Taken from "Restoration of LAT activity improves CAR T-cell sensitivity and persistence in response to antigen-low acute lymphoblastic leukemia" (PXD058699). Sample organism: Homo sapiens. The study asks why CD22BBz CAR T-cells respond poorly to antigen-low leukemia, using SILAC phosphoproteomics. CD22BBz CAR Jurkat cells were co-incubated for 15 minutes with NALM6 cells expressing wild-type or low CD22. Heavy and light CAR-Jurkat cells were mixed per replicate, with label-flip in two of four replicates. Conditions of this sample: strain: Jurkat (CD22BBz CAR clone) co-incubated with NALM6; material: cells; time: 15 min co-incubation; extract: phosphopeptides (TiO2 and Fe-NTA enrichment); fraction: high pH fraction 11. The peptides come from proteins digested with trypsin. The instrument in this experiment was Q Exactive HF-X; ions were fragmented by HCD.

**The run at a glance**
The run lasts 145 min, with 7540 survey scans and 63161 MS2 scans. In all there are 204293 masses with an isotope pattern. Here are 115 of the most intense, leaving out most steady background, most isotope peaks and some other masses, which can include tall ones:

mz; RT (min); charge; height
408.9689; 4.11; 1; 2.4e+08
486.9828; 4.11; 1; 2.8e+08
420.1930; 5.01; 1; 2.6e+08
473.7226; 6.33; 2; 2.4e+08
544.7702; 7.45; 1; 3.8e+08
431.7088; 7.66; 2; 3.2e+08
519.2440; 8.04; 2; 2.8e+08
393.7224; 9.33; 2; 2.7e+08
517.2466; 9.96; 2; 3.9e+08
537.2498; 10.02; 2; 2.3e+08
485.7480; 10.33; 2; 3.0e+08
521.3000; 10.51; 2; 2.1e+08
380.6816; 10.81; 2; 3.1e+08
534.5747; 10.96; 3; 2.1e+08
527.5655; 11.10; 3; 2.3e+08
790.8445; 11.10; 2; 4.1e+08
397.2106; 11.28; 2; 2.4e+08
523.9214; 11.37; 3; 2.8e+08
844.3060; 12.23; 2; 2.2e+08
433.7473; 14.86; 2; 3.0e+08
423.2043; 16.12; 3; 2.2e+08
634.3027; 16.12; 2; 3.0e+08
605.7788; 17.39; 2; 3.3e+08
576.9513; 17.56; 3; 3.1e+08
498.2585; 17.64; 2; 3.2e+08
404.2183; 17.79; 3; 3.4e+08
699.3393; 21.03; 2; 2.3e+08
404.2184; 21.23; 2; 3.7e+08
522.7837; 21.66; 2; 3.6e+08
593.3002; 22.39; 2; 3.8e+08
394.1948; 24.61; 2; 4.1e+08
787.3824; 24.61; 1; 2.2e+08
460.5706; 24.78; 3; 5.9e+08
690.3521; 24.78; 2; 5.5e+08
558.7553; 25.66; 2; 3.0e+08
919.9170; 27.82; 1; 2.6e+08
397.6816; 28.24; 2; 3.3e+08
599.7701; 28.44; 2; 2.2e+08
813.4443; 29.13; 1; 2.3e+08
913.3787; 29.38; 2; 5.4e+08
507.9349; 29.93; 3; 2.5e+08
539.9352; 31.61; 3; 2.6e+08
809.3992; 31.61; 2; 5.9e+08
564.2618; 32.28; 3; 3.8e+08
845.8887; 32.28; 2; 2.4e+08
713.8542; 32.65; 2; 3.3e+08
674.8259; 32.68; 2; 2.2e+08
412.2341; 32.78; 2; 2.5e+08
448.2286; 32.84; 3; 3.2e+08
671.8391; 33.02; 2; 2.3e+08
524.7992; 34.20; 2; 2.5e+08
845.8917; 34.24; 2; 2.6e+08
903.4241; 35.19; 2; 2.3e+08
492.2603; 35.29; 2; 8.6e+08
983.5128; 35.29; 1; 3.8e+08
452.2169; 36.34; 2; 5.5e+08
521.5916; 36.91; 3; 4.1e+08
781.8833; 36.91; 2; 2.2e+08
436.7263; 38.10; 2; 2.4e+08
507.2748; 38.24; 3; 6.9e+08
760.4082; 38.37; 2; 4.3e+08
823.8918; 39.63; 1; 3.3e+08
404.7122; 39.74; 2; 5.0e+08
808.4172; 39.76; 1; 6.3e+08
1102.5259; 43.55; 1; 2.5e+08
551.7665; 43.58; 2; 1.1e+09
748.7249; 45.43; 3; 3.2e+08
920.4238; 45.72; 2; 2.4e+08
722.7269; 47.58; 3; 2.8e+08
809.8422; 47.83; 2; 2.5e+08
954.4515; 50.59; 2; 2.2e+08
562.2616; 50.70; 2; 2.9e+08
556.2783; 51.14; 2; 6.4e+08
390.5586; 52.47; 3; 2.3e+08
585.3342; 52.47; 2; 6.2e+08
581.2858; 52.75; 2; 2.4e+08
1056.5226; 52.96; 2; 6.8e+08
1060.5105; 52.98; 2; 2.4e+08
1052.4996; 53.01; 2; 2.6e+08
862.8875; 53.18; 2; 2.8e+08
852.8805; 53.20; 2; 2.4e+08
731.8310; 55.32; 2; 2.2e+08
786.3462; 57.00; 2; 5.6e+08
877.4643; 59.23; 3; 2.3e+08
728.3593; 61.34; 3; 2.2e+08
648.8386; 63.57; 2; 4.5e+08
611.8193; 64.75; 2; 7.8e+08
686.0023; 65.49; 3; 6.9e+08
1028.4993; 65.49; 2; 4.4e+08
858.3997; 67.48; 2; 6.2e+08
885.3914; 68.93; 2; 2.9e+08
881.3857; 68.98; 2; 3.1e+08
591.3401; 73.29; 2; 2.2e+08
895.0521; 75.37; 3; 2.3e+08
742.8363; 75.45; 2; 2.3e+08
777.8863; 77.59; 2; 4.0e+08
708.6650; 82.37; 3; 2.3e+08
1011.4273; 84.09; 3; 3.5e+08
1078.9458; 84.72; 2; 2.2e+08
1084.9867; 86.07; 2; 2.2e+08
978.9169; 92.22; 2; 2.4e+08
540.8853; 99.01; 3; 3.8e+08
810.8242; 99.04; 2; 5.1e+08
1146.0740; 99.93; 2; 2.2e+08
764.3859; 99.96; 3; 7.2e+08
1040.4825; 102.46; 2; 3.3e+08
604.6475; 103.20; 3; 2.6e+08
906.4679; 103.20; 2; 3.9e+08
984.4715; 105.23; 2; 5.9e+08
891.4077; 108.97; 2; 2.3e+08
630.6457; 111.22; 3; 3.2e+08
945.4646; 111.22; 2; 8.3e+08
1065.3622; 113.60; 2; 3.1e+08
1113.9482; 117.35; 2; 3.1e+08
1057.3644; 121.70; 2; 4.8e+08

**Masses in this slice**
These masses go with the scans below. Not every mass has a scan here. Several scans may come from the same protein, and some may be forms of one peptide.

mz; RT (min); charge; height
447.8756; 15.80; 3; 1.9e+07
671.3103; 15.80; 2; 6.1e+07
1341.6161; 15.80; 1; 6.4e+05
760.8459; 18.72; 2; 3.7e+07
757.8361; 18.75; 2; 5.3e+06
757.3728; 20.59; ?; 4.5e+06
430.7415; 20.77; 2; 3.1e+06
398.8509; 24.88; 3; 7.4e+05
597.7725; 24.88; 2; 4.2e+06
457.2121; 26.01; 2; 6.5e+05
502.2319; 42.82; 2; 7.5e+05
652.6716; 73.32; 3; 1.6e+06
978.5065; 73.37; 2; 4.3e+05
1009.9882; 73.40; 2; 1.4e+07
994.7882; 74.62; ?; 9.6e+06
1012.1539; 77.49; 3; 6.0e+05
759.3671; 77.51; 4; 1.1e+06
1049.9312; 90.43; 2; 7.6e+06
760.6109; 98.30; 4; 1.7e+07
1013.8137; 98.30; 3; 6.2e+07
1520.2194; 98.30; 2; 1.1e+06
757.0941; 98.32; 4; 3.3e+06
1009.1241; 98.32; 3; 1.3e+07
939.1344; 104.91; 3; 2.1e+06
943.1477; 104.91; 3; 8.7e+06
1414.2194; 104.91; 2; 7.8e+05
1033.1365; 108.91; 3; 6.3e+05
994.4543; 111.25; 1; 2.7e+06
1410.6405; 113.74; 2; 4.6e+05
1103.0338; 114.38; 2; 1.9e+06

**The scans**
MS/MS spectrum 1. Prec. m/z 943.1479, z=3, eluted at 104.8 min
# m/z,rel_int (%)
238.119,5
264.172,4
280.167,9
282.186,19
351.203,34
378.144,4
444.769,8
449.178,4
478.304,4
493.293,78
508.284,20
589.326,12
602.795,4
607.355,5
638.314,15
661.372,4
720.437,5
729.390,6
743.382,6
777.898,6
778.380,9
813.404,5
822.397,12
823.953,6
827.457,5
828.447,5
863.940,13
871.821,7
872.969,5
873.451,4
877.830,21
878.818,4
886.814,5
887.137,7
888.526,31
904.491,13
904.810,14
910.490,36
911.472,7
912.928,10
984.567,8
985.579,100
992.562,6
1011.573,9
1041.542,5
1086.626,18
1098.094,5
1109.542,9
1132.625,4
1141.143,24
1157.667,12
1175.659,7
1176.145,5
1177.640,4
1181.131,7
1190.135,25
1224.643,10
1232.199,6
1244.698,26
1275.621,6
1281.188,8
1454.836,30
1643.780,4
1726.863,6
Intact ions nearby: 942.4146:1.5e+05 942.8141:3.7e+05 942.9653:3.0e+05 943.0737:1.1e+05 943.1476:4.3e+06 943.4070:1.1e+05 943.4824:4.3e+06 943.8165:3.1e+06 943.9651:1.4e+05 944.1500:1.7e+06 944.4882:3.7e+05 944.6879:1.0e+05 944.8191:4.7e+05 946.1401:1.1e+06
What each peak is:
  508.284 y4+
  607.355 y5+ +V
  720.437 y6+ +L
  888.526 y8+ +PA
  444.769 y8++
  985.579 y9+ +P
  493.293 y9++
  1086.626 y10+ +T
  1157.667 y11+ +A
  1244.698 y12+ +S
  1454.836 y14+ +PI
  1041.542 y19++
  1098.094 y20++ +L
  1190.135 y22++ +PS
  282.186 b3+ +APL
  449.178 b4+ +S[+79.9663]
  1109.542 b10+
  992.562 y19-H3PO4++
  1141.143 y22-H3PO4++
  1181.131 y22-H2O++
  1281.188 y24-H3PO4++
  264.172 b3-H2O+
  351.203 b4-H3PO4+
  1011.573 b10-H3PO4+
  1275.621 b12-H3PO4+
  638.314 b12-H3PO4++
  743.382 b14-H3PO4++
  912.928 b17-H2O++
  1224.643 b24-H3PO4++
  910.490 parent-H3PO4+++
  378.144 PLS[+79.9663] internal
  478.304 PPALV internal
  661.372 PSLNSR[+6.0201] internal
Putative IDs:
1. APLS[+79.9663]PSLNSR[+6.0201]PS[+79.9663]PISATPPALVPETR[+6.0201] (98%)
Protein: F-box only protein 42 (FBXO42, Q6P3S6)

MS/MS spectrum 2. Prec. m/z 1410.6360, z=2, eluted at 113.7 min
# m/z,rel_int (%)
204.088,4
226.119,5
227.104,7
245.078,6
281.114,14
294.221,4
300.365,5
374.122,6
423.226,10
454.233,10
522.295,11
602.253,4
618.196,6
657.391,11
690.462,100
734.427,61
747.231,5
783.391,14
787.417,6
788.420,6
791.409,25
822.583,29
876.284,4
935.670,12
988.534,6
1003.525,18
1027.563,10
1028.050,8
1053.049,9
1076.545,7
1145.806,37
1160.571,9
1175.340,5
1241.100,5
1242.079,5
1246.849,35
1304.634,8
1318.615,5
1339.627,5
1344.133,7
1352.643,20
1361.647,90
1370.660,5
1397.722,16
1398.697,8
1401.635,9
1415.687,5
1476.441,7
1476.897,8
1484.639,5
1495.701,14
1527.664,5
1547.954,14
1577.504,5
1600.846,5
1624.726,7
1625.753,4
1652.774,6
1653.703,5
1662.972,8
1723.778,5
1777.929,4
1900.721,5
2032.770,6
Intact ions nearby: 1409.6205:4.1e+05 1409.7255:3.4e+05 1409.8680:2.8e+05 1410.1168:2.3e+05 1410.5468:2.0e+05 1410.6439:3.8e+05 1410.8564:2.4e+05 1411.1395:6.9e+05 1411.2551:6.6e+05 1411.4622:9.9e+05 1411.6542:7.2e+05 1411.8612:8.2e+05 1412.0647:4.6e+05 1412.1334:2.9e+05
What each peak is:
  294.221 y2+ +LR[+6.0201]
  690.462 y6+
  822.583 y7+ +K[+4.0251]
  935.670 y8+ +L
  1145.806 y10+ +PI
  1246.849 y11+ +T
  1476.897 y13+ +DD
  1547.954 y14+ +A
  1662.972 y15+ +D
  245.078 b2+ +DE
  374.122 b3+ +E
  618.196 b5+ +ED
  747.231 b6+ +E
  876.284 b7+ +E
  988.534 y18-H3PO4++
  1053.049 y19-H3PO4++
  1344.133 y23-H2O++
  1175.340 b10-H3PO4+
  1476.441 b13-H3PO4+
  1577.504 b14-H3PO4+
  1900.721 b17-H3PO4+
  1361.647 parent-H3PO4++
  1401.635 parent-H2O++
Putative IDs:
1. DEEEDEES[+79.9663]DDADDTPILK[+4.0251]PVSLLR[+6.0201] (99%)
Protein: Histone acetyltransferase KAT6A (KAT6A, Q92794)

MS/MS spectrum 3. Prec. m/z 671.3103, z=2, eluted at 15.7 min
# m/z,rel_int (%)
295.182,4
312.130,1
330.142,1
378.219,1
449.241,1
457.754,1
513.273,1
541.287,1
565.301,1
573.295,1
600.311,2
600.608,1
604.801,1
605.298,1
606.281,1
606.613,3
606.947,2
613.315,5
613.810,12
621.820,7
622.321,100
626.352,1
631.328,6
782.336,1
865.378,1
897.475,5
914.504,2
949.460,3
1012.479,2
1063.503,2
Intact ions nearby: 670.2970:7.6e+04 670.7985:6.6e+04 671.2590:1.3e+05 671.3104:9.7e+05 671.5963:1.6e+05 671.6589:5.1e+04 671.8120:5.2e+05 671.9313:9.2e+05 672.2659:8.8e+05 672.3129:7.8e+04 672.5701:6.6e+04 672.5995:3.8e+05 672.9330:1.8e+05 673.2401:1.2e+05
What each peak is:
  295.182 y2+ +NR[+6.0201]
  1012.479 y7+
  330.142 b3+ +NSQ
  378.219 y3-H3PO4+
  541.287 y4-H3PO4+
  914.504 y7-H3PO4+
  457.754 y7-H3PO4++
  565.301 y9-H3PO4++
  312.130 b3-H2O+
  949.460 b8-H3PO4+
  1063.503 b9-H3PO4+
  622.321 parent-H3PO4++
Putative IDs:
1. NSQPNR[+6.0201]YT[+79.9663]NR[+6.0201] (98%)
Protein: Cyclin-dependent kinase 9 (CDK9, P50750)

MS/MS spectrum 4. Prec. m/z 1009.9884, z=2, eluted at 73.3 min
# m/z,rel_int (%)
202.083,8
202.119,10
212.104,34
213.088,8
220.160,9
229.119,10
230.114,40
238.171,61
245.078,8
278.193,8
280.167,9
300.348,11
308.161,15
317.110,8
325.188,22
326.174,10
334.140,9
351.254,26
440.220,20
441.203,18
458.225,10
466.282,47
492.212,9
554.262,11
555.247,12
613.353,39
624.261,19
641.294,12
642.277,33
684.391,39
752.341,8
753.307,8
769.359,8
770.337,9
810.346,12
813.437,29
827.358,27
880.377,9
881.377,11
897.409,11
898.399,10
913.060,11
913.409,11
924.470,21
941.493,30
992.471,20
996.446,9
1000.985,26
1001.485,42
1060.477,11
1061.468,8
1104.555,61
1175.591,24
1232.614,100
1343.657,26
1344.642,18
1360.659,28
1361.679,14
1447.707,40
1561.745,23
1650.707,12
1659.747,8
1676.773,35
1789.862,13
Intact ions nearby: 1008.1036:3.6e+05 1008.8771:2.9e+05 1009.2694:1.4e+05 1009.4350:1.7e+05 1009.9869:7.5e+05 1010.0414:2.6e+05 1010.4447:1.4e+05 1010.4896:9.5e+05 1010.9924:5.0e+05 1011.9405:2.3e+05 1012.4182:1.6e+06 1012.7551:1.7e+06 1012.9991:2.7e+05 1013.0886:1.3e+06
What each peak is:
  238.171 y2+ +SK[+4.0251]
  351.254 y3+ +I
  466.282 y4+ +D
  613.353 y5+ +F
  684.391 y6+ +A
  813.437 y7+ +E
  941.493 y8+ +Q
  1104.555 y9+ +Y
  1175.591 y10+ +A
  1232.614 y11+ +G
  1360.659 y12+ +Q
  1447.707 y13+ +S
  1561.745 y14+ +N
  1676.773 y15+ +D
  1789.862 y16+ +I
  230.114 b2+ +QT
  458.225 b4+ +ID
  220.160 y2-H2O+
  924.470 y8-NH3+
  1343.657 y12-NH3+
  1659.747 y15-NH3+
  212.104 b2-H2O+
  213.088 b2-NH3+
  325.188 b3-H2O+
  326.174 b3-NH3+
  440.220 b4-H2O+
  441.203 b4-NH3+
  554.262 b5-H2O+
  555.247 b5-NH3+
  641.294 b6-H2O+
  642.277 b6-NH3+
  770.337 b7-NH3+
  827.358 b8-NH3+
  897.409 b9-H2O+
  898.399 b9-NH3+
  1060.477 b10-H2O+
  1061.468 b10-NH3+
  1650.707 b15-H2O+
  202.119 a2+
  1000.985 parent-H2O++
  202.083 NS internal
  229.119 ID internal
  317.110 DNS internal
  334.140 AFD internal
  492.212 AYQE internal
  1001.485 parent-H2O++ isotope
Putative IDs:
1. QTIDNSQGAYQEAFDISK[+4.0251] (99%)
Protein: 14-3-3 protein theta (YWHAQ, P27348)

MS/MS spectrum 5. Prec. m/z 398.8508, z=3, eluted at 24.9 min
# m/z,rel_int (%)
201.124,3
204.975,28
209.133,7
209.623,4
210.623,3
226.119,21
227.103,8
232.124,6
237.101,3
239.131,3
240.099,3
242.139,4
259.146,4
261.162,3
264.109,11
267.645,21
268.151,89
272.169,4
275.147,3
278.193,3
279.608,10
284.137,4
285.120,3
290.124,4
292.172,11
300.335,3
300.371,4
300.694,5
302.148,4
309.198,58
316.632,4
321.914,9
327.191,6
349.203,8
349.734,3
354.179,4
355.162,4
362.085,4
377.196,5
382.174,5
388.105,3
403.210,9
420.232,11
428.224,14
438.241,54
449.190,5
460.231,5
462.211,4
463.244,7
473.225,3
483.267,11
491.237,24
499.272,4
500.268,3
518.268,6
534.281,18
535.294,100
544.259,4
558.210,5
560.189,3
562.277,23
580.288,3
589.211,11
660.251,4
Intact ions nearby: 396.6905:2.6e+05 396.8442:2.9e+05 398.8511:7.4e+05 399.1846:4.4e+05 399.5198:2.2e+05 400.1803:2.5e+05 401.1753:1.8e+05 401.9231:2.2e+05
What each peak is:
  309.198 y2+ +QR[+6.0201]
  438.241 y3+ +E
  535.294 y4+ +P
  268.151 y4++
  362.085 b3+ +GHS[+79.9663]
  589.211 b6+ +IGG
  660.251 b7+ +A
  292.172 y2-NH3+
  420.232 y3-H2O+
  518.268 y4-NH3+
  259.146 y4-H2O++
  264.109 b3-H3PO4+
  377.196 b4-H3PO4+
  491.237 b6-H3PO4+
  562.277 b7-H3PO4+
  226.119 GAP internal
  227.103 PE internal
  355.162 PEQ internal
Putative IDs:
1. GHS[+79.9663]IGGAPEQR[+6.0201] (99%)
Protein: Protein Atg16l2 (ATG16L2, Q8NAA4)

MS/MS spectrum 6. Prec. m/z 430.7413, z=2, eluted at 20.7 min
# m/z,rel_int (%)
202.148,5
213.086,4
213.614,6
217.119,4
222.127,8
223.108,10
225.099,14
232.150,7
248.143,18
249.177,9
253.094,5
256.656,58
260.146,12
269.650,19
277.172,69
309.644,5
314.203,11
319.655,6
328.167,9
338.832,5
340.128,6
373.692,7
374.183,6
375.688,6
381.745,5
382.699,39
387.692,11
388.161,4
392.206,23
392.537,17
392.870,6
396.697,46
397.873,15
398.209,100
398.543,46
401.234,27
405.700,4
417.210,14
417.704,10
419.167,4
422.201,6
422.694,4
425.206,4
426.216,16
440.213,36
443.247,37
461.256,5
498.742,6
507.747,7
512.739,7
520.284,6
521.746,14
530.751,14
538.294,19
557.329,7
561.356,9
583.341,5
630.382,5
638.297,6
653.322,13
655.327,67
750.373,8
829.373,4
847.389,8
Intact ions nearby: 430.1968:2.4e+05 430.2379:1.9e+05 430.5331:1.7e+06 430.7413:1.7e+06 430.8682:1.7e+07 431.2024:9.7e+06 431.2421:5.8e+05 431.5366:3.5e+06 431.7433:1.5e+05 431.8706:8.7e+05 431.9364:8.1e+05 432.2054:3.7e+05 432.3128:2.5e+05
What each peak is:
  561.356 y5+
  630.382 y6-H3PO4+
  202.148 b2-H3PO4+
  381.745 parent-H3PO4++
Putative IDs:
1. K[+4.0251]S[+79.9663]PEALK[+4.0251] (45%)
Protein: Histone acetyltransferase KAT6A (KAT6A, Q92794), if the peptide is right

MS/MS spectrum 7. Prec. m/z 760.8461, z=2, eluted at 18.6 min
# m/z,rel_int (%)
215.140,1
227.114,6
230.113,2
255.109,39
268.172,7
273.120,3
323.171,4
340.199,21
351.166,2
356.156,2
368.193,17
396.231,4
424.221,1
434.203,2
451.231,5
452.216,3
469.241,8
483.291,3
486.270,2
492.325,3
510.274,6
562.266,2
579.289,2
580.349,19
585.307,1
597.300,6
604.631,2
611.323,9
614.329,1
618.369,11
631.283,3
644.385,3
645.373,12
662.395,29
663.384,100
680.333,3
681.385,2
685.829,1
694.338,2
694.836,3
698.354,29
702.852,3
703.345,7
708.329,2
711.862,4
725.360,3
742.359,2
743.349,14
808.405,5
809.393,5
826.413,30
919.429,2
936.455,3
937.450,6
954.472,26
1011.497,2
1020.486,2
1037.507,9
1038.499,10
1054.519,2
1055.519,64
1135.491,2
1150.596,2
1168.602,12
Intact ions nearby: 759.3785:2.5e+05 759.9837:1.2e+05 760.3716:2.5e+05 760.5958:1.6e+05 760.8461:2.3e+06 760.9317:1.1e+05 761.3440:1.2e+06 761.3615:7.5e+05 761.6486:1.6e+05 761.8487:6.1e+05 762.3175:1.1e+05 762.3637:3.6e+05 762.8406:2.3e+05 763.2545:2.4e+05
What each peak is:
  268.172 y2+ +SR[+6.0201]
  396.231 y3+ +Q
  510.274 y4+ +N
  611.323 y5+ +T
  698.354 y6+ +S
  826.413 y7+ +Q
  954.472 y8+ +Q
  1055.519 y9+ +T
  1168.602 y10+ +I
  808.405 y7-H2O+
  809.393 y7-NH3+
  936.455 y8-H2O+
  937.450 y8-NH3+
  1037.507 y9-H2O+
  1038.499 y9-NH3+
  1150.596 y10-H2O+
  255.109 b3-H3PO4+
  368.193 b4-H3PO4+
  469.241 b5-H3PO4+
  597.300 b6-H3PO4+
  725.360 b7-H3PO4+
  711.862 parent-H3PO4++
  215.140 IT internal
  230.113 TQ internal
Putative IDs:
1. GS[+79.9663]QITQQSTNQSR[+6.0201] (99%)
Protein: Cyclin-dependent kinase 9 (CDK9, P50750)

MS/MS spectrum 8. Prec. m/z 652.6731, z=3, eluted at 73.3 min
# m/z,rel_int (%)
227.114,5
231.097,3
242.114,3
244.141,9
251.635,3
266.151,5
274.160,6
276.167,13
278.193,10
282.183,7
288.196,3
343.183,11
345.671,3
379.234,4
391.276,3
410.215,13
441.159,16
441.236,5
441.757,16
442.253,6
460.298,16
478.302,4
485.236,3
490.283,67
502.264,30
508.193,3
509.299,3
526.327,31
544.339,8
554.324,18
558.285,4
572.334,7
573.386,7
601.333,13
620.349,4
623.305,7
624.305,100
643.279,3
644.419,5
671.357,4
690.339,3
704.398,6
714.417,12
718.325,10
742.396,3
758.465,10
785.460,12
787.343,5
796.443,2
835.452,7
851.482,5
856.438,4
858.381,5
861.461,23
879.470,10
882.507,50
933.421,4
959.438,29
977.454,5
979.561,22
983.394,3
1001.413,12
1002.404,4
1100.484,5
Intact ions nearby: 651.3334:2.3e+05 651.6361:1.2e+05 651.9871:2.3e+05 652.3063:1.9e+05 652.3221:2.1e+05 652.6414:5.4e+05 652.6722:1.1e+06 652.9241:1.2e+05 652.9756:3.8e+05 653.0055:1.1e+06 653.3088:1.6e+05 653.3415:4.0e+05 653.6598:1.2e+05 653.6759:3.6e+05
What each peak is:
  276.167 y2+ +TR
  502.264 y4+ +PE
  251.635 y4++
  601.333 y5+ +V
  714.417 y6+ +L
  785.460 y7+ +A
  882.507 y8+ +P
  441.757 y8++
  979.561 y9+ +P
  490.283 y9++
  244.141 b2+ +SR
  508.193 b4+ +PS[+79.9663]
  718.325 b6+ +PI
  977.454 b9+ +SAT
  485.236 y4-NH3+
  227.114 b2-NH3+
  410.215 b4-H3PO4+
  620.349 b6-H3PO4+
  858.381 b8-H2O+
  879.470 b9-H3PO4+
  959.438 b9-H2O+
  690.339 a6+
  231.097 ET internal
  266.151 PPA internal
  282.183 PAL internal
  379.234 PPAL internal
  478.302 PPALV internal
Putative IDs:
1. SRPS[+79.9663]PISATPPALVPETR (98%)
Protein: F-box only protein 42 (FBXO42, Q6P3S6)

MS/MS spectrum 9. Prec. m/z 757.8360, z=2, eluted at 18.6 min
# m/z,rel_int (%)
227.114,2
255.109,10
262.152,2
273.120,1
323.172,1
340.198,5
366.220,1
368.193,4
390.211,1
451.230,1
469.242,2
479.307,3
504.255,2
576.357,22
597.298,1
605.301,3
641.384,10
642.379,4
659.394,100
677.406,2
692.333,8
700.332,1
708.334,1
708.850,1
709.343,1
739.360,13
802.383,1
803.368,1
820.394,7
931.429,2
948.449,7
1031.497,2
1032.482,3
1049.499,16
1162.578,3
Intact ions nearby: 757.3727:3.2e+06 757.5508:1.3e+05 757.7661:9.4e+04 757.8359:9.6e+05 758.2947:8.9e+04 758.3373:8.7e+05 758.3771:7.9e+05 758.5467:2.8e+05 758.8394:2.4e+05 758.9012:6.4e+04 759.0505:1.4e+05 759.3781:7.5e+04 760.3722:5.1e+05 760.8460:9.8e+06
Relative to scan 7, this peptide measures about 6.02 Da lighter. Moved by the same mass: that scan's y2+ to 262.152, y3+ to 390.211, y4+ to 504.255, y5+ to 605.301, y6+ to 692.333.
What each peak is:
  262.152 y2+ +SR
  390.211 y3+ +Q
  504.255 y4+ +N
  605.301 y5+ +T
  692.333 y6+ +S
  820.394 y7+ +Q
  948.449 y8+ +Q
  1049.499 y9+ +T
  1162.578 y10+ +I
  802.383 y7-H2O+
  803.368 y7-NH3+
  931.429 y8-NH3+
  1031.497 y9-H2O+
  1032.482 y9-NH3+
  255.109 b3-H3PO4+
  368.193 b4-H3PO4+
  469.242 b5-H3PO4+
  597.298 b6-H3PO4+
  708.850 parent-H3PO4++
Putative IDs:
1. GS[+79.9663]QITQQSTNQSR (99%)
Protein: Cyclin-dependent kinase 9 (CDK9, P50750)

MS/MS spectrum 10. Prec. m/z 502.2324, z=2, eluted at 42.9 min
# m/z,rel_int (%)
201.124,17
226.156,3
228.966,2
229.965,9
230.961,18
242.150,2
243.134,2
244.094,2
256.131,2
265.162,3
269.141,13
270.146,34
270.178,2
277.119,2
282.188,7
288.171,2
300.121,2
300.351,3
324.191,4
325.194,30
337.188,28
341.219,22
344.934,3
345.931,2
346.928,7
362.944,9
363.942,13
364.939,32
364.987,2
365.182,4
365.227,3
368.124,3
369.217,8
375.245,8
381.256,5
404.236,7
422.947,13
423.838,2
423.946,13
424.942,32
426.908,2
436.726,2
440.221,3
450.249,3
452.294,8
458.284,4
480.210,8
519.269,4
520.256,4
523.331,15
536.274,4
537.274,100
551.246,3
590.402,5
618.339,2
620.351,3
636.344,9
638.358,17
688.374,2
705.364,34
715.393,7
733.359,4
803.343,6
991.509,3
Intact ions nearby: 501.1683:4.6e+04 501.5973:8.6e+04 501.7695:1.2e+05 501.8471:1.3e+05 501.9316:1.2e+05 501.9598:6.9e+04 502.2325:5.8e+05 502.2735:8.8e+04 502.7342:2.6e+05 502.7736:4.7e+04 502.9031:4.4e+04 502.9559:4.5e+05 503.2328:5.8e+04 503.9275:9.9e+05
What each peak is:
  325.194 y3+ +SGR[+6.0201]
  440.221 y4+ +D
  537.274 y5+ +P
  269.141 y5++
  636.344 y6+ +V
  803.343 y7+ +S[+79.9663]
  201.124 b2+ +SL
  368.124 b3+ +S[+79.9663]
  519.269 y5-H2O+
  705.364 y7-H3PO4+
  270.146 b3-H3PO4+
  369.217 b4-H3PO4+
  300.121 PDS internal
Putative IDs:
1. SLS[+79.9663]VPDSGR[+6.0201] (99%)
Protein: GRB10-interacting GYF protein 1 (GIGYF1, O75420)

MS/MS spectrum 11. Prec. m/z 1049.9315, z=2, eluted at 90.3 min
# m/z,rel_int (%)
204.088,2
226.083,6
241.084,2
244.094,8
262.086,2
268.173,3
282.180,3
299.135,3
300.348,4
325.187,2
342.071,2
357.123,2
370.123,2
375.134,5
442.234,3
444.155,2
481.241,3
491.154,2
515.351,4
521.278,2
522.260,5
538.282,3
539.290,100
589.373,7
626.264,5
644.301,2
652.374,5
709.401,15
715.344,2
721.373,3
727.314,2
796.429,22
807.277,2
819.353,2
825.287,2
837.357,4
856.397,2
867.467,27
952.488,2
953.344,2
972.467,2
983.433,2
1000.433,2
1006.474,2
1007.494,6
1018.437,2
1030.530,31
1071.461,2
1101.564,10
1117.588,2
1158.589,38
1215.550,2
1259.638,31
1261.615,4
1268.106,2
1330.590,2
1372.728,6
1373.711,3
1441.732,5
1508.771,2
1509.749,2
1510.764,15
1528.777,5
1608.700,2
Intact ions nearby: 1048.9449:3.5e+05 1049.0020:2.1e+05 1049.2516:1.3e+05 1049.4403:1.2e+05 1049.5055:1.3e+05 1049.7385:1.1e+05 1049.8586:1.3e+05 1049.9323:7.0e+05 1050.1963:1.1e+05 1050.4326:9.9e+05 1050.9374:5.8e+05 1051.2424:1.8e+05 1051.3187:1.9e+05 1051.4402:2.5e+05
What each peak is:
  268.173 y2+ +SR[+6.0201]
  442.234 y4+ +SS
  539.290 y5+ +P
  652.374 y6+ +I
  709.401 y7+ +G
  796.429 y8+ +S
  867.467 y9+ +A
  1030.530 y10+ +Y
  1101.564 y11+ +A
  1158.589 y12+ +G
  1259.638 y13+ +T
  1372.728 y14+ +L
  342.071 b3+ +SSS[+79.9663]
  521.278 y5-H2O+
  522.260 y5-NH3+
  1441.732 y15-H3PO4+
  721.373 y15-H3PO4++
  1528.777 y16-H3PO4+
  244.094 b3-H3PO4+
  375.134 b4-H3PO4+
Putative IDs:
1. SSS[+79.9663]MSS[+79.9663]LTGAYASGIPSSSR[+6.0201] (35%)
2. SS[+79.9663]SMSS[+79.9663]LTGAYASGIPSSSR[+6.0201] (35%)
3. S[+79.9663]SSMSS[+79.9663]LTGAYASGIPSSSR[+6.0201] (20%)
Protein: Nuclear envelope pore membrane protein POM 121 (POM121, Q96HA1)

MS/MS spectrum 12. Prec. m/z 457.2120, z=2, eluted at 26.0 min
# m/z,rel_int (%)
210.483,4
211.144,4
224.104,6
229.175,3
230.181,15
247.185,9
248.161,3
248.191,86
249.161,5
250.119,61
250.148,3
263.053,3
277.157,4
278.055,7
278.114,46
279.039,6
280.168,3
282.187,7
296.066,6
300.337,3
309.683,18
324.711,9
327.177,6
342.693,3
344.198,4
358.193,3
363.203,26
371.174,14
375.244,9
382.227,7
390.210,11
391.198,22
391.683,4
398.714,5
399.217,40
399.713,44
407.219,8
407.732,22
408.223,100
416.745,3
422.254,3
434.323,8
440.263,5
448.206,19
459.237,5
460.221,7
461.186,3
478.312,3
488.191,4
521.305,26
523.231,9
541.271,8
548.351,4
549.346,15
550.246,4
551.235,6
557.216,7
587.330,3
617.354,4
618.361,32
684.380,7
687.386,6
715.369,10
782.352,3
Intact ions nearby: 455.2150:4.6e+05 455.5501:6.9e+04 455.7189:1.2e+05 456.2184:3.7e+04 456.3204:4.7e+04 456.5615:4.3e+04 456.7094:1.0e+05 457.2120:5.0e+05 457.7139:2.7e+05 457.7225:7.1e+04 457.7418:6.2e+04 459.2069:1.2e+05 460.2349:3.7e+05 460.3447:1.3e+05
What each peak is:
  248.191 y2+ +PK[+4.0251]
  408.223 y3+ +C[+57.0215]
  521.305 y4+ +L
  618.361 y5+ +P
  309.683 y5++
  296.066 b2+ +QS[+79.9663]
  230.181 y2-H2O+
  390.210 y3-H2O+
  391.198 y3-NH3+
  687.386 y6-H3PO4+
  344.198 y6-H3PO4++
  278.055 b2-H2O+
  279.039 b2-NH3+
  488.191 b4-H2O+
  448.206 parent-H2O++
  371.174 PLC[+57.0215] internal
Putative IDs:
1. QS[+79.9663]PLC[+57.0215]PK[+4.0251] (99%)
Protein: Zinc finger protein 2 (ZNF2, Q9BSG1)

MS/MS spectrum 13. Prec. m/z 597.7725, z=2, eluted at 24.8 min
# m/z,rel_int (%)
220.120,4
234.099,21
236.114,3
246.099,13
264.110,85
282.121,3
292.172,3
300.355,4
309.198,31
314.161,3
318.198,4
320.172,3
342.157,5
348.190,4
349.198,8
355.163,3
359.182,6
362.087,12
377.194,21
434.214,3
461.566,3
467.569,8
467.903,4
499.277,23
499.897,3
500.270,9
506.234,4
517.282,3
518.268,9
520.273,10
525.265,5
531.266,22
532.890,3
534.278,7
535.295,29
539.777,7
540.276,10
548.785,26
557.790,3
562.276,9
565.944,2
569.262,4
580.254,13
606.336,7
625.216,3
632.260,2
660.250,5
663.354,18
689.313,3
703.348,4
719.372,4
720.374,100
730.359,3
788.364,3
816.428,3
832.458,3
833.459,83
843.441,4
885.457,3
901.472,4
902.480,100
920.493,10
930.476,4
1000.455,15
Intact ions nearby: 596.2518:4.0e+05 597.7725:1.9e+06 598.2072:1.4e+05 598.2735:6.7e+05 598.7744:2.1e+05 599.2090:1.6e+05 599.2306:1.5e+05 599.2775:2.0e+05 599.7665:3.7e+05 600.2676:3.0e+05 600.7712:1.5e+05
The same neutral mass as scan 5, in a different charge state and at about the same time. The peaks in common include scan 5's b3+, b7+, y2+ and y4+.
What each peak is:
  309.198 y2+ +QR[+6.0201]
  535.295 y4+ +PE
  606.336 y5+ +A
  663.354 y6+ +G
  720.374 y7+ +G
  833.459 y8+ +I
  1000.455 y9+ +S[+79.9663]
  569.262 y10++ +H
  362.087 b3+ +GHS[+79.9663]
  660.250 b7+
  292.172 y2-NH3+
  517.282 y4-H2O+
  518.268 y4-NH3+
  703.348 y7-NH3+
  816.428 y8-NH3+
  902.480 y9-H3PO4+
  520.273 y10-H3PO4++
  264.110 b3-H3PO4+
  377.194 b4-H3PO4+
  434.214 b5-H3PO4+
  562.276 b7-H3PO4+
  788.364 b9-H3PO4+
  632.260 a7+
  548.785 parent-H3PO4++
  355.163 PEQ internal
Putative IDs:
1. GHS[+79.9663]IGGAPEQR[+6.0201] (99%)
Protein: Protein Atg16l2 (ATG16L2, Q8NAA4)

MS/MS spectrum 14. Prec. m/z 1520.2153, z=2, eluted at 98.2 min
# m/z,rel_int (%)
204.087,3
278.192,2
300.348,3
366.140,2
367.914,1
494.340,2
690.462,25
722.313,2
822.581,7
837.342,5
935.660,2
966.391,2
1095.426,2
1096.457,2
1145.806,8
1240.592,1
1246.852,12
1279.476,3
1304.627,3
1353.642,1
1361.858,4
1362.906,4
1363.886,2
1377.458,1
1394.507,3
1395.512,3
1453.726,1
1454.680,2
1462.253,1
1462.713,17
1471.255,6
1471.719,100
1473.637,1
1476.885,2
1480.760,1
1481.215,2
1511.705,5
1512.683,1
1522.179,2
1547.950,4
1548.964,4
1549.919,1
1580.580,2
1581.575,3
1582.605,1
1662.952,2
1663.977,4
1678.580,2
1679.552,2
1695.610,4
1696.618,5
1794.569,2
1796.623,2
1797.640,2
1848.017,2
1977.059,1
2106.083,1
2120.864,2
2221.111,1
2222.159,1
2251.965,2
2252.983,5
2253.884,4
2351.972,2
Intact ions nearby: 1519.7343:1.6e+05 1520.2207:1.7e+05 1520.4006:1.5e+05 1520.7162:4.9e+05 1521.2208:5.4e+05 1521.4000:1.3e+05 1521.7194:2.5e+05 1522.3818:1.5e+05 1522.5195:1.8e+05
Compared with scan 2, this peptide measures about 219.16 Da heavier. Recurring here: that scan's y6+, y7+, y8+, y10+, y11+, y13+, y14+ and y15+. Shifted by that mass: that scan's b5+ to 837.342 (b7+ here), b6+ to 966.391 (b8+ here), b7+ to 1095.426 (b9+ here).
What each peak is:
  494.340 y4+
  690.462 y6+ +PV
  822.581 y7+ +K[+4.0251]
  935.660 y8+ +L
  1145.806 y10+ +PI
  1246.852 y11+ +T
  1361.858 y12+ +D
  1476.885 y13+ +D
  1547.950 y14+ +A
  1662.952 y15+ +D
  722.313 b6+
  837.342 b7+ +D
  966.391 b8+ +E
  1095.426 b9+ +E
  1377.458 b11+ +S[+79.9663]D
  1279.476 b11-H3PO4+
  1394.507 b12-H3PO4+
  1580.580 b14-H3PO4+
  1695.610 b15-H3PO4+
  1796.623 b16-H3PO4+
  2251.965 b20-H3PO4+
  1511.705 parent-NH3++
  1395.512 b12-H3PO4+ isotope
  1548.964 y14+ isotope
  1581.575 b14-H3PO4+ isotope
  1696.618 b15-H3PO4+ isotope
  1797.640 b16-H3PO4+ isotope
Putative IDs:
1. SK[+4.0251]DEEEDEES[+79.9663]DDADDTPILK[+4.0251]PVSLLR[+6.0201] (99%)
Protein: Histone acetyltransferase KAT6A (KAT6A, Q92794)

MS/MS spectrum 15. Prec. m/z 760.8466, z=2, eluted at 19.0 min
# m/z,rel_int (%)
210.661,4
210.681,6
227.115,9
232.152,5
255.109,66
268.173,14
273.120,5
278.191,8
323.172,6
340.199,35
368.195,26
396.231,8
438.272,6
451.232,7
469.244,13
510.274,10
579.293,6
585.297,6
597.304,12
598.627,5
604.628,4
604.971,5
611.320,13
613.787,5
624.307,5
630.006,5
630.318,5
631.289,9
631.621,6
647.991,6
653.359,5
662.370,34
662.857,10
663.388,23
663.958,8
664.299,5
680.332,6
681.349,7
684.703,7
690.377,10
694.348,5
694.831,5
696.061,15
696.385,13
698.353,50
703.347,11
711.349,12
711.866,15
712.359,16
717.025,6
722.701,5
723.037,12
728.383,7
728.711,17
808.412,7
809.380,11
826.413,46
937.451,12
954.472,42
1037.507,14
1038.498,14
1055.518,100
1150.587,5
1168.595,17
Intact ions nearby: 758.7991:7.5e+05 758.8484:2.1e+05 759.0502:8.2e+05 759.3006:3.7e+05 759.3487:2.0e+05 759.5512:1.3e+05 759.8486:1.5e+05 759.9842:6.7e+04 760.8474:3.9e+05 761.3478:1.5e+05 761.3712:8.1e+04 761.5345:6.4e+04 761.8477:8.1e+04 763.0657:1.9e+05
Same precursor as scan 7 and at about the same time. Shared peaks include scan 7's y3+, y4+, y5+, y6+, y7+, y8+, y9+ and y10+.
What each peak is:
  268.173 y2+ +SR[+6.0201]
  396.231 y3+ +Q
  510.274 y4+ +N
  611.320 y5+ +T
  698.353 y6+ +S
  826.413 y7+ +Q
  954.472 y8+ +Q
  1055.518 y9+ +T
  1168.595 y10+ +I
  809.380 y7-NH3+
  937.451 y8-NH3+
  1037.507 y9-H2O+
  1038.498 y9-NH3+
  1150.587 y10-H2O+
  255.109 b3-H3PO4+
  368.195 b4-H3PO4+
  469.244 b5-H3PO4+
  597.304 b6-H3PO4+
Putative IDs:
1. GS[+79.9663]QITQQSTNQSR[+6.0201] (99%)
Protein: Cyclin-dependent kinase 9 (CDK9, P50750)

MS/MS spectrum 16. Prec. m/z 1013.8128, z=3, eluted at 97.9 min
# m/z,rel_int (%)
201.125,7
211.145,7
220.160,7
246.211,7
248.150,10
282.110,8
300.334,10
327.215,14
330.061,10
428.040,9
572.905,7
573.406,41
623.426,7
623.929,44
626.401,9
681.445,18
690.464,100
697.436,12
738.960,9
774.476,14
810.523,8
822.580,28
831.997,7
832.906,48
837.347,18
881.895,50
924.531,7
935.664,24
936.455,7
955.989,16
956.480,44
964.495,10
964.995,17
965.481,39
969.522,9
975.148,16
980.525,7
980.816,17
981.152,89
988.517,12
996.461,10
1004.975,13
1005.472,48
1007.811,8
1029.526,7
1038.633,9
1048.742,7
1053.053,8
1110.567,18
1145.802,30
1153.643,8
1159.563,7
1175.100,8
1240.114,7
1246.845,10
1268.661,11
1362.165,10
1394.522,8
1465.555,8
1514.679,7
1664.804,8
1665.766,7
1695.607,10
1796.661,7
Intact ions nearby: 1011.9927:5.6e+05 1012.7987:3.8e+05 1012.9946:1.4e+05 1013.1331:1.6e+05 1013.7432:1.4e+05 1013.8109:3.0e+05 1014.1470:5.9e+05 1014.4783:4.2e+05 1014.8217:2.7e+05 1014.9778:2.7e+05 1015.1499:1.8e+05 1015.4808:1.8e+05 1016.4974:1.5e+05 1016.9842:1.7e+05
Same neutral mass as scan 14, at another charge and at about the same time. Shared peaks include scan 14's b7+, y6+, y7+, y8+, y10+ and y11+.
What each peak is:
  690.464 y6+
  822.580 y7+ +K[+4.0251]
  935.664 y8+ +L
  1048.742 y9+ +I
  1145.802 y10+ +P
  573.406 y10++
  1246.845 y11+ +T
  623.929 y11++
  681.445 y12++ +D
  738.960 y13++ +D
  774.476 y14++ +A
  831.997 y15++ +D
  1159.563 y20++
  220.160 b2+ +SK[+4.0251]
  837.347 b7+
  964.495 y17-NH3++
  988.517 y18-H3PO4++
  1053.053 y19-H3PO4++
  1110.567 y20-H3PO4++
  1175.100 y21-H3PO4++
  1394.522 b12-H3PO4+
  1465.555 b13-H3PO4+
  1695.607 b15-H3PO4+
  1796.661 b16-H3PO4+
  981.152 parent-H3PO4+++
  1007.811 parent-H2O+++
  201.125 SL internal
  211.145 PI internal
  246.211 LK[+4.0251] internal
  964.995 y17-NH3++ isotope
Putative IDs:
1. SK[+4.0251]DEEEDEES[+79.9663]DDADDTPILK[+4.0251]PVSLLR[+6.0201] (99%)
Protein: Histone acetyltransferase KAT6A (KAT6A, Q92794)

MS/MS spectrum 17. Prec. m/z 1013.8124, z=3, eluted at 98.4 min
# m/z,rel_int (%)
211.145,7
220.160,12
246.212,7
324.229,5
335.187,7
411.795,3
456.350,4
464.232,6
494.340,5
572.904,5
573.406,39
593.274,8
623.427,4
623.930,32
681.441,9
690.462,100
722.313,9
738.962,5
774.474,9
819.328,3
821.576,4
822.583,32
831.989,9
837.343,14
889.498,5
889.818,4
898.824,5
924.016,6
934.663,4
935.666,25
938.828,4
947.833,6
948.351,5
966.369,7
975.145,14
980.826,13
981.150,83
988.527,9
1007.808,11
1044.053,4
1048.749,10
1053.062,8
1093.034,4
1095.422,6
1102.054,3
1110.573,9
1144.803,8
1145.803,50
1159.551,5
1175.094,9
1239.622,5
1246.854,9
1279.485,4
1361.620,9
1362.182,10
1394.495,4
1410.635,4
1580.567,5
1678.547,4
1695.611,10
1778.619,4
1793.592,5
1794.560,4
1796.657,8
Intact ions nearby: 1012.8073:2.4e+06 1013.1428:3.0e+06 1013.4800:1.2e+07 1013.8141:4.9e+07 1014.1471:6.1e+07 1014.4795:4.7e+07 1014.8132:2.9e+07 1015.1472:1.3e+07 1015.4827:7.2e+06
Same neutral mass as scan 14, at another charge and at about the same time. Shared peaks include scan 14's b7+, b9+, y4+, y6+, y7+, y8+, y10+ and y11+.
What each peak is:
  494.340 y4+
  690.462 y6+ +PV
  822.583 y7+ +K[+4.0251]
  411.795 y7++
  935.666 y8+ +L
  1048.749 y9+ +I
  1145.803 y10+ +P
  573.406 y10++
  1246.854 y11+ +T
  623.930 y11++
  681.441 y12++ +D
  738.962 y13++ +D
  774.474 y14++ +A
  831.989 y15++ +D
  889.498 y16++ +D
  1102.054 y19++ +EES[+79.9663]
  1159.551 y20++ +D
  1410.635 y24++
  220.160 b2+ +SK[+4.0251]
  335.187 b3+ +D
  464.232 b4+ +E
  593.274 b5+ +E
  722.313 b6+ +E
  837.343 b7+ +D
  1095.422 b9+ +EE
  1678.547 b14+
  924.016 y17-H3PO4++
  988.527 y18-H3PO4++
  1053.062 y19-H3PO4++
  1093.034 y19-H2O++
  1110.573 y20-H3PO4++
  1175.094 y21-H3PO4++
  1239.622 y22-H3PO4++
  819.328 b7-H2O+
  1279.485 b11-H3PO4+
  1394.495 b12-H3PO4+
  1580.567 b14-H3PO4+
  1796.657 b16-H3PO4+
  898.824 b16-H3PO4++
  981.150 parent-H3PO4+++
  1007.808 parent-H2O+++
  211.145 PI internal
  246.212 LK[+4.0251] internal
  324.229 PIL internal
  456.350 PILK[+4.0251] internal
Putative IDs:
1. SK[+4.0251]DEEEDEES[+79.9663]DDADDTPILK[+4.0251]PVSLLR[+6.0201] (99%)
Protein: Histone acetyltransferase KAT6A (KAT6A, Q92794)

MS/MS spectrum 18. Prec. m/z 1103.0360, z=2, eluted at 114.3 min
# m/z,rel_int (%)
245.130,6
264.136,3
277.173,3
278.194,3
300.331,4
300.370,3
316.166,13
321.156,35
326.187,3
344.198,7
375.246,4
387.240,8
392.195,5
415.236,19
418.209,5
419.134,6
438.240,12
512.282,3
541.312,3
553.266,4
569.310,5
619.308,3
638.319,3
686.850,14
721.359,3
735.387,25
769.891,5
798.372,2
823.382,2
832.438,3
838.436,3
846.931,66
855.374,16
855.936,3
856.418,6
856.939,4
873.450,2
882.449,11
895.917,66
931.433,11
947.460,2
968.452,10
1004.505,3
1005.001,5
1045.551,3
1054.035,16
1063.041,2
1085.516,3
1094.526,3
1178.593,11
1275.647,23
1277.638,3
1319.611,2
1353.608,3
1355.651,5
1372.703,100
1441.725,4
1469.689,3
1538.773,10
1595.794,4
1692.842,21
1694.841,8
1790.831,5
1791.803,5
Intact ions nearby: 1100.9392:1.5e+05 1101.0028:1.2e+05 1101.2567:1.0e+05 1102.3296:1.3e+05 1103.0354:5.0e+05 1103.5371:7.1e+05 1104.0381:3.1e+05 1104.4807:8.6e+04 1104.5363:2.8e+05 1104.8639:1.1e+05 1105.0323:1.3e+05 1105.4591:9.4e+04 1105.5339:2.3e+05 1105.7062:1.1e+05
What each peak is:
  438.240 y3+ +QER[+6.0201]
  553.266 y4+ +D
  855.374 y7+ +GNM
  968.452 y8+ +L
  1178.593 y10+ +PL
  1275.647 y11+ +P
  638.319 y11++
  1372.703 y12+ +P
  686.850 y12++
  1790.831 y16+
  895.917 y16++
  931.433 y17++ +A
  344.198 b3+ +VPF
  415.236 b4+ +A
  512.282 b5+ +P
  569.310 b6+ +G
  1441.725 y13-H3PO4+
  721.359 y13-H3PO4++
  1538.773 y14-H3PO4+
  769.891 y14-H3PO4++
  1595.794 y15-H3PO4+
  1692.842 y16-H3PO4+
  846.931 y16-H3PO4++
  882.449 y17-H3PO4++
  1004.505 y19-H3PO4++
  326.187 b3-H2O+
  735.387 b8-H3PO4+
  832.438 b9-H3PO4+
  387.240 a4+
  541.312 a6+
  1054.035 parent-H3PO4++
  1094.526 parent-NH3++
  245.130 PF internal
  316.166 PFA internal
  419.134 PGPS[+79.9663] internal
  1005.001 y19-H3PO4++ isotope
Putative IDs:
1. VPFAPGPS[+79.9663]PPPLLGNMDQER[+6.0201] (99%)
Protein: GRB10-interacting GYF protein 1 (GIGYF1, O75420)

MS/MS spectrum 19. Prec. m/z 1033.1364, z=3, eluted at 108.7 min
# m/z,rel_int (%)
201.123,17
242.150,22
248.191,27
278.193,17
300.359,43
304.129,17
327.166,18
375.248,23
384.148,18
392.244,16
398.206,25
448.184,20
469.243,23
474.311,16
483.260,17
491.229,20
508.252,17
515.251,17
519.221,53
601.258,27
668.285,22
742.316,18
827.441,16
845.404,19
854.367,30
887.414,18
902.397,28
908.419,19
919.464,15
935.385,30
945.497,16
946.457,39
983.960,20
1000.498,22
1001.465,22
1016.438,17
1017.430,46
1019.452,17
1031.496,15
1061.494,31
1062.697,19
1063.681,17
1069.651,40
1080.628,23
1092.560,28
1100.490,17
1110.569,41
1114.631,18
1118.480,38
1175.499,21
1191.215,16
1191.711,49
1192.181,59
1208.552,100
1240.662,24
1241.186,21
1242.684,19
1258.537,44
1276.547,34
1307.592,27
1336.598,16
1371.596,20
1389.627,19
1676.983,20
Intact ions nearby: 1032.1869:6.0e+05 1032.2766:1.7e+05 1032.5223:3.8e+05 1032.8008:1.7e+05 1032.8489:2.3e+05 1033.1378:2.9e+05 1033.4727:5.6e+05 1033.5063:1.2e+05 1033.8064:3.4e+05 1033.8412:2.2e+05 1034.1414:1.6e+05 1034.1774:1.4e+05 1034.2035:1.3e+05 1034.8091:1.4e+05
What each peak is:
  845.404 y7+
  946.457 y8+ +T
  1061.494 y9+ +D
  1208.552 y10+ +F
  508.252 b5+
  668.285 b6+ +C[+57.0215]
  854.367 b7+ +W
  1017.430 b8+ +Y
  1118.480 b9+ +T
  1175.499 b10+ +G
  1276.547 b11+ +T
  1389.627 b12+ +L
  392.244 y4-H3PO4+
  601.258 y5-NH3+
  1110.569 y10-H3PO4+
  1258.537 b11-H2O+
Putative IDs:
1. GDVVHC[+57.0215]WYTGTLQDGTVFDTNIQTS[+79.9663]AK[+4.0251] (75%)
2. GDVVHC[+57.0215]WYTGTLQDGTVFDTNIQT[+79.9663]SAK[+4.0251] (20%)
Protein: Peptidyl-prolyl cis-trans isomerase FKBP3 (FKBP3, Q00688)

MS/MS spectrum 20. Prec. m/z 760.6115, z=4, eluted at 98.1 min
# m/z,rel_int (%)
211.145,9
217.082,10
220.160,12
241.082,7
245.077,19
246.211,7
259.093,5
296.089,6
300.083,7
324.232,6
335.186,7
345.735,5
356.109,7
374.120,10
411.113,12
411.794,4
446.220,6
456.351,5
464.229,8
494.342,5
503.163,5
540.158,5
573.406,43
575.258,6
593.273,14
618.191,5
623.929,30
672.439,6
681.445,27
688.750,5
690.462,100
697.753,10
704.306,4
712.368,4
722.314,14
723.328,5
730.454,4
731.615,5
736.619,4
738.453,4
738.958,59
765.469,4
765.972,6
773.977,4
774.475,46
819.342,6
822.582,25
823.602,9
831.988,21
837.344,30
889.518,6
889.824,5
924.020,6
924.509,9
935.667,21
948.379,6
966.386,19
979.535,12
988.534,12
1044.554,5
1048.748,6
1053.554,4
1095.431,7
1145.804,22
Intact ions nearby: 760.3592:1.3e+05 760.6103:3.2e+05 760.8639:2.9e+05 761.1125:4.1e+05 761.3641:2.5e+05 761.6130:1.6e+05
The same neutral mass as scan 16, at another charge and at about the same time. The peaks in common include scan 16's y9+, y10+, y10++, y11++, y12++, y13++, y14++ and y15++.
What each peak is:
  494.342 y4+
  690.462 y6+ +PV
  345.735 y6++
  822.582 y7+ +K[+4.0251]
  411.794 y7++
  935.667 y8+ +L
  1048.748 y9+ +I
  1145.804 y10+ +P
  573.406 y10++
  623.929 y11++ +T
  681.445 y12++ +D
  738.958 y13++ +D
  774.475 y14++ +A
  831.988 y15++ +D
  220.160 b2+ +SK[+4.0251]
  335.186 b3+ +D
  464.229 b4+ +E
  593.273 b5+ +E
  722.314 b6+ +E
  837.344 b7+ +D
  966.386 b8+ +E
  1095.431 b9+ +E
  765.469 y14-H2O++
  924.020 y17-H3PO4++
  988.534 y18-H3PO4++
  446.220 b4-H2O+
  575.258 b5-H2O+
  704.306 b6-H2O+
  948.379 b8-H2O+
  697.753 b12-H3PO4++
  211.145 PI internal
  217.082 DT internal
  241.082 EE-H2O internal
  245.077 DE internal
  246.211 LK[+4.0251] internal
  259.093 EE internal
  324.232 PIL internal
  356.109 DEE-H2O internal
  374.120 DEE internal
  456.351 PILK[+4.0251] internal
  503.163 DEEE internal
  765.972 y14-H2O++ isotope
Putative IDs:
1. SK[+4.0251]DEEEDEES[+79.9663]DDADDTPILK[+4.0251]PVSLLR[+6.0201] (99%)
Protein: Histone acetyltransferase KAT6A (KAT6A, Q92794)

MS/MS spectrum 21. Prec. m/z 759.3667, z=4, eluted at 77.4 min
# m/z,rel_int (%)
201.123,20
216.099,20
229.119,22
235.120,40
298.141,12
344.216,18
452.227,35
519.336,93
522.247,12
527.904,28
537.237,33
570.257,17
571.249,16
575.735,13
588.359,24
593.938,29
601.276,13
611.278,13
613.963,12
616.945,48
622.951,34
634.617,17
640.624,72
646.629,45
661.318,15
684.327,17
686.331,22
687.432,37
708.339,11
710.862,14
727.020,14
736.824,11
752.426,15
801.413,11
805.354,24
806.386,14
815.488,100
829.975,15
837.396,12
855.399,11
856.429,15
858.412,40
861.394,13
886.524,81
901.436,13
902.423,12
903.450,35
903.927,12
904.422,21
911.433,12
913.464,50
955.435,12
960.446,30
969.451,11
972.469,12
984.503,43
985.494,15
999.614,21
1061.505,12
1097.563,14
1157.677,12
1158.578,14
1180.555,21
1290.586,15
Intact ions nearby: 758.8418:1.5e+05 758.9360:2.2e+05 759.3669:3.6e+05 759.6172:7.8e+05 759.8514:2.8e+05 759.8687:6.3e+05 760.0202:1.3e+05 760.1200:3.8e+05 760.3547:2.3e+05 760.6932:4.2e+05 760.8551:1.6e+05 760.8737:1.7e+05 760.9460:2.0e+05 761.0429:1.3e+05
What each peak is:
  519.336 y5+
  686.331 y6+ +S[+79.9663]
  856.429 y8+ +AV
  913.464 y9+ +G
  984.503 y10+ +A
  1097.563 y11+ +L
  235.120 b2+ +HP
  861.394 b8+
  960.446 b9+ +V
  736.824 b13++
  805.354 b14++ +H
  537.237 b14+++
  570.257 b15+++ +V
  593.938 b16+++ +A
  622.951 b17+++ +S
  969.451 b18++ +A
  646.629 b18+++
  684.327 b19+++ +L
  1061.505 b20++ +A
  727.020 b21+++ +G
  588.359 y6-H3PO4+
  687.432 y7-H3PO4+
  344.216 y7-H3PO4++
  815.488 y9-H3PO4+
  886.524 y10-H3PO4+
  999.614 y11-H3PO4+
  1157.677 y13-H3PO4+
  829.975 y18-H3PO4++
  1180.555 b11-H3PO4+
  216.099 TN internal
Putative IDs:
1. HPPEQTNGVHT[+79.9663]PPHVASALAGAVS[+79.9663]PGALR[+6.0201] (95%)
Protein: F-box only protein 42 (FBXO42, Q6P3S6)

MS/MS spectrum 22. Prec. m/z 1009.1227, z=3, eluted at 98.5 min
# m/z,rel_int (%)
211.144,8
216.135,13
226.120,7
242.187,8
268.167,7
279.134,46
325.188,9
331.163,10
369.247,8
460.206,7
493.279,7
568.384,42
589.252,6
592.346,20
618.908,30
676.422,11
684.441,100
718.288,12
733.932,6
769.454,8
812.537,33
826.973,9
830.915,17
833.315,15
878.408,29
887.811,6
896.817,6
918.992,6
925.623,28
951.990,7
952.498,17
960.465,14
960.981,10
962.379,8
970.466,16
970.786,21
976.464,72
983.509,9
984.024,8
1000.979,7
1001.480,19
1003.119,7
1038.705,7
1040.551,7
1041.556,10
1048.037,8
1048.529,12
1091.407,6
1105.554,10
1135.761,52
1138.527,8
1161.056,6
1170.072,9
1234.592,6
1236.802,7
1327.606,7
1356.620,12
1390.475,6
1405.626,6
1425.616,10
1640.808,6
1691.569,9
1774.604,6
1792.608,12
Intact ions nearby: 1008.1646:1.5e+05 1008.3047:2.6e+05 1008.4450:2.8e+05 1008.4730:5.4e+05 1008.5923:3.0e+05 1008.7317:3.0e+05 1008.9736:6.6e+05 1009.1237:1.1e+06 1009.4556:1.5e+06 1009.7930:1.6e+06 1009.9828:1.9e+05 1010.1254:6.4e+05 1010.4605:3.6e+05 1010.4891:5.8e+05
What each peak is:
  684.441 y6+
  812.537 y7+ +K
  925.623 y8+ +L
  1038.705 y9+ +I
  1135.761 y10+ +P
  568.384 y10++
  1236.802 y11+ +T
  618.908 y11++
  676.422 y12++ +D
  733.932 y13++ +D
  769.454 y14++ +A
  826.973 y15++ +D
  1405.626 y24++
  216.135 b2+ +SK
  331.163 b3+ +D
  460.206 b4+ +E
  589.252 b5+ +E
  718.288 b6+ +E
  833.315 b7+ +D
  1091.407 b9+ +EE
  918.992 y17-H3PO4++
  983.509 y18-H3PO4++
  1048.037 y19-H3PO4++
  1105.554 y20-H3PO4++
  1170.072 y21-H3PO4++
  1234.592 y22-H3PO4++
  1356.620 y24-H3PO4++
  1390.475 b12-H3PO4+
  1691.569 b15-H3PO4+
  1792.608 b16-H3PO4+
  896.817 b16-H3PO4++
  976.464 parent-H3PO4+++
  1003.119 parent-H2O+++
  211.144 PI internal
  242.187 LK internal
  1048.529 y19-H3PO4++ isotope
Putative IDs:
1. SKDEEEDEES[+79.9663]DDADDTPILKPVSLLR (99%)
Protein: Histone acetyltransferase KAT6A (KAT6A, Q92794)

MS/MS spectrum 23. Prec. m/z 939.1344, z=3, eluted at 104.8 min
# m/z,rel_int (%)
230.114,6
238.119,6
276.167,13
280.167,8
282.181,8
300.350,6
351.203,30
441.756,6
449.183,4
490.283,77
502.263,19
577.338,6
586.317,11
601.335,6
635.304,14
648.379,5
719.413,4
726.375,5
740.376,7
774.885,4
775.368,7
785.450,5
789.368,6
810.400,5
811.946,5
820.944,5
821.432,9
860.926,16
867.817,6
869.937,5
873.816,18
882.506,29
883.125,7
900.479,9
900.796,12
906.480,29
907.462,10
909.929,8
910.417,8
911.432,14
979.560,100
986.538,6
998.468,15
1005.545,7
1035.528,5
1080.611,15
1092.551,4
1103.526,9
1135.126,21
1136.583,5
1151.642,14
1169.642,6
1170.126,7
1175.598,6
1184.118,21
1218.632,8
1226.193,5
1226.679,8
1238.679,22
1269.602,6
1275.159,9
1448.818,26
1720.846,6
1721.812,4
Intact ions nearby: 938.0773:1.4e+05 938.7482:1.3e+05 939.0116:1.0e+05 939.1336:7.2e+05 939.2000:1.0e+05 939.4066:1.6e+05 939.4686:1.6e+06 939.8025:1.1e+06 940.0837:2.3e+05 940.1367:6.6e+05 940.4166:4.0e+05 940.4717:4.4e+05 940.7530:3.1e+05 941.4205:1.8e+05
Compared with scan 1, this peptide measures about 12.04 Da lighter. Shared peaks include scan 1's b3+ and b4+. Shifted by that mass, divided by the ion's charge: that scan's y19++ to 1035.528, y22++ to 1184.118.
What each peak is:
  276.167 y2+ +TR
  502.263 y4+ +PE
  601.335 y5+ +V
  785.450 y7+ +AL
  882.506 y8+ +P
  441.756 y8++
  979.560 y9+ +P
  490.283 y9++
  1080.611 y10+ +T
  1151.642 y11+ +A
  1238.679 y12+ +S
  1448.818 y14+ +PI
  1035.528 y19++
  1184.118 y22++ +PSL
  282.181 b3+ +APL
  449.183 b4+ +S[+79.9663]
  1103.526 b10+
  789.368 b14++
  986.538 y19-H3PO4++
  1135.126 y22-H3PO4++
  1175.598 y22-NH3++
  1218.632 y23-H3PO4++
  1275.159 y24-H3PO4++
  351.203 b4-H3PO4+
  648.379 b7-H3PO4+
  1005.545 b10-H3PO4+
  1269.602 b12-H3PO4+
  635.304 b12-H3PO4++
  740.376 b14-H3PO4++
  869.937 b17-H3PO4++
  910.417 b17-NH3++
  906.480 parent-H3PO4+++
Putative IDs:
1. APLS[+79.9663]PSLNSRPS[+79.9663]PISATPPALVPETR (98%)
Protein: F-box only protein 42 (FBXO42, Q6P3S6)

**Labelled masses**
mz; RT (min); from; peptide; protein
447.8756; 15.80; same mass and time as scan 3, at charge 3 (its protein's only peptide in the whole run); NSQPNR[+6.0201]YT[+79.9663]NR[+6.0201]; CDK9 (rests on one peptide)
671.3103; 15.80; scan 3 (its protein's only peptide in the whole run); NSQPNR[+6.0201]YT[+79.9663]NR[+6.0201]; CDK9 (rests on one peptide)
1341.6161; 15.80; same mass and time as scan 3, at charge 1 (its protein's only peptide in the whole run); NSQPNR[+6.0201]YT[+79.9663]NR[+6.0201]; CDK9 (rests on one peptide)
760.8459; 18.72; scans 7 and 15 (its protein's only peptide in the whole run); GS[+79.9663]QITQQSTNQSR[+6.0201]; CDK9 (rests on one peptide)
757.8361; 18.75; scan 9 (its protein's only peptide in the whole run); GS[+79.9663]QITQQSTNQSR; CDK9 (rests on one peptide)
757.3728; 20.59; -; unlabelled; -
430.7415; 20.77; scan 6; K[+4.0251]S[+79.9663]PEALK[+4.0251] (only a guess); KAT6A, if the peptide is right
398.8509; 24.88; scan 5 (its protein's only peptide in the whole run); GHS[+79.9663]IGGAPEQR[+6.0201]; ATG16L2 (rests on one peptide)
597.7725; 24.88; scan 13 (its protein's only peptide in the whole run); GHS[+79.9663]IGGAPEQR[+6.0201]; ATG16L2 (rests on one peptide)
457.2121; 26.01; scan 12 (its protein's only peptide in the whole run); QS[+79.9663]PLC[+57.0215]PK[+4.0251]; ZNF2 (rests on one peptide)
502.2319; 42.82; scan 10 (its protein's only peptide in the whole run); SLS[+79.9663]VPDSGR[+6.0201]; GIGYF1 (rests on one peptide)
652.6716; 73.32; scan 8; SRPS[+79.9663]PISATPPALVPETR; FBXO42
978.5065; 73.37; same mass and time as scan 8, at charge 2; SRPS[+79.9663]PISATPPALVPETR; FBXO42
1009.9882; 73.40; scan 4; QTIDNSQGAYQEAFDISK[+4.0251]; YWHAQ
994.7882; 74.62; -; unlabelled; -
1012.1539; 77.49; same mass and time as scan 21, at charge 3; HPPEQTNGVHT[+79.9663]PPHVASALAGAVS[+79.9663]PGALR[+6.0201]; FBXO42
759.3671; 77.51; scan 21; HPPEQTNGVHT[+79.9663]PPHVASALAGAVS[+79.9663]PGALR[+6.0201]; FBXO42
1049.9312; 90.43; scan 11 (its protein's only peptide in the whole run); SSS[+79.9663]MSS[+79.9663]LTGAYASGIPSSSR[+6.0201] (site uncertain); POM121 (rests on one peptide)
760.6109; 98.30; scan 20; SK[+4.0251]DEEEDEES[+79.9663]DDADDTPILK[+4.0251]PVSLLR[+6.0201]; KAT6A
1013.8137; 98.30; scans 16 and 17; SK[+4.0251]DEEEDEES[+79.9663]DDADDTPILK[+4.0251]PVSLLR[+6.0201]; KAT6A
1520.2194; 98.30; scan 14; SK[+4.0251]DEEEDEES[+79.9663]DDADDTPILK[+4.0251]PVSLLR[+6.0201]; KAT6A
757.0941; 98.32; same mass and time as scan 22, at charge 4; SKDEEEDEES[+79.9663]DDADDTPILKPVSLLR; KAT6A
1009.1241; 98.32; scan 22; SKDEEEDEES[+79.9663]DDADDTPILKPVSLLR; KAT6A
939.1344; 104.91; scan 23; APLS[+79.9663]PSLNSRPS[+79.9663]PISATPPALVPETR; FBXO42
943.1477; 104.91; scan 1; APLS[+79.9663]PSLNSR[+6.0201]PS[+79.9663]PISATPPALVPETR[+6.0201]; FBXO42
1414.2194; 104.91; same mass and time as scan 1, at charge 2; APLS[+79.9663]PSLNSR[+6.0201]PS[+79.9663]PISATPPALVPETR[+6.0201]; FBXO42
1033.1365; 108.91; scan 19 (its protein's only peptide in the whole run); GDVVHC[+57.0215]WYTGTLQDGTVFDTNIQTS[+79.9663]AK[+4.0251] (site uncertain); FKBP3 (rests on one peptide)
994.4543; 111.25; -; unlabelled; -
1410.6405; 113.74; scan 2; DEEEDEES[+79.9663]DDADDTPILK[+4.0251]PVSLLR[+6.0201]; KAT6A
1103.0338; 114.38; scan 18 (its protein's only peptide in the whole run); VPFAPGPS[+79.9663]PPPLLGNMDQER[+6.0201]; GIGYF1 (rests on one peptide)

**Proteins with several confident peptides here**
- Scans 1, 8, 21 and 23: 3 peptides of F-box only protein 42 (FBXO42, Q6P3S6). These scans cover residues 362-387 and 529-557 of its 717 residues.
- Scans 2, 14, 16, 17, 20 and 22: 2 peptides of Histone acetyltransferase KAT6A (KAT6A, Q92794). These scans cover residues 1104-1129 of its 2004 residues. Scan 6 may belong here too.
- Scans 3, 7, 9 and 15: 2 peptides of Cyclin-dependent kinase 9 (CDK9, P50750). These scans cover residues 179-188 and 346-358 of its 372 residues.
- Scans 10 and 18: 2 peptides of GRB10-interacting GYF protein 1 (GIGYF1, O75420). These scans cover residues 531-550 and 636-644 of its 1035 residues.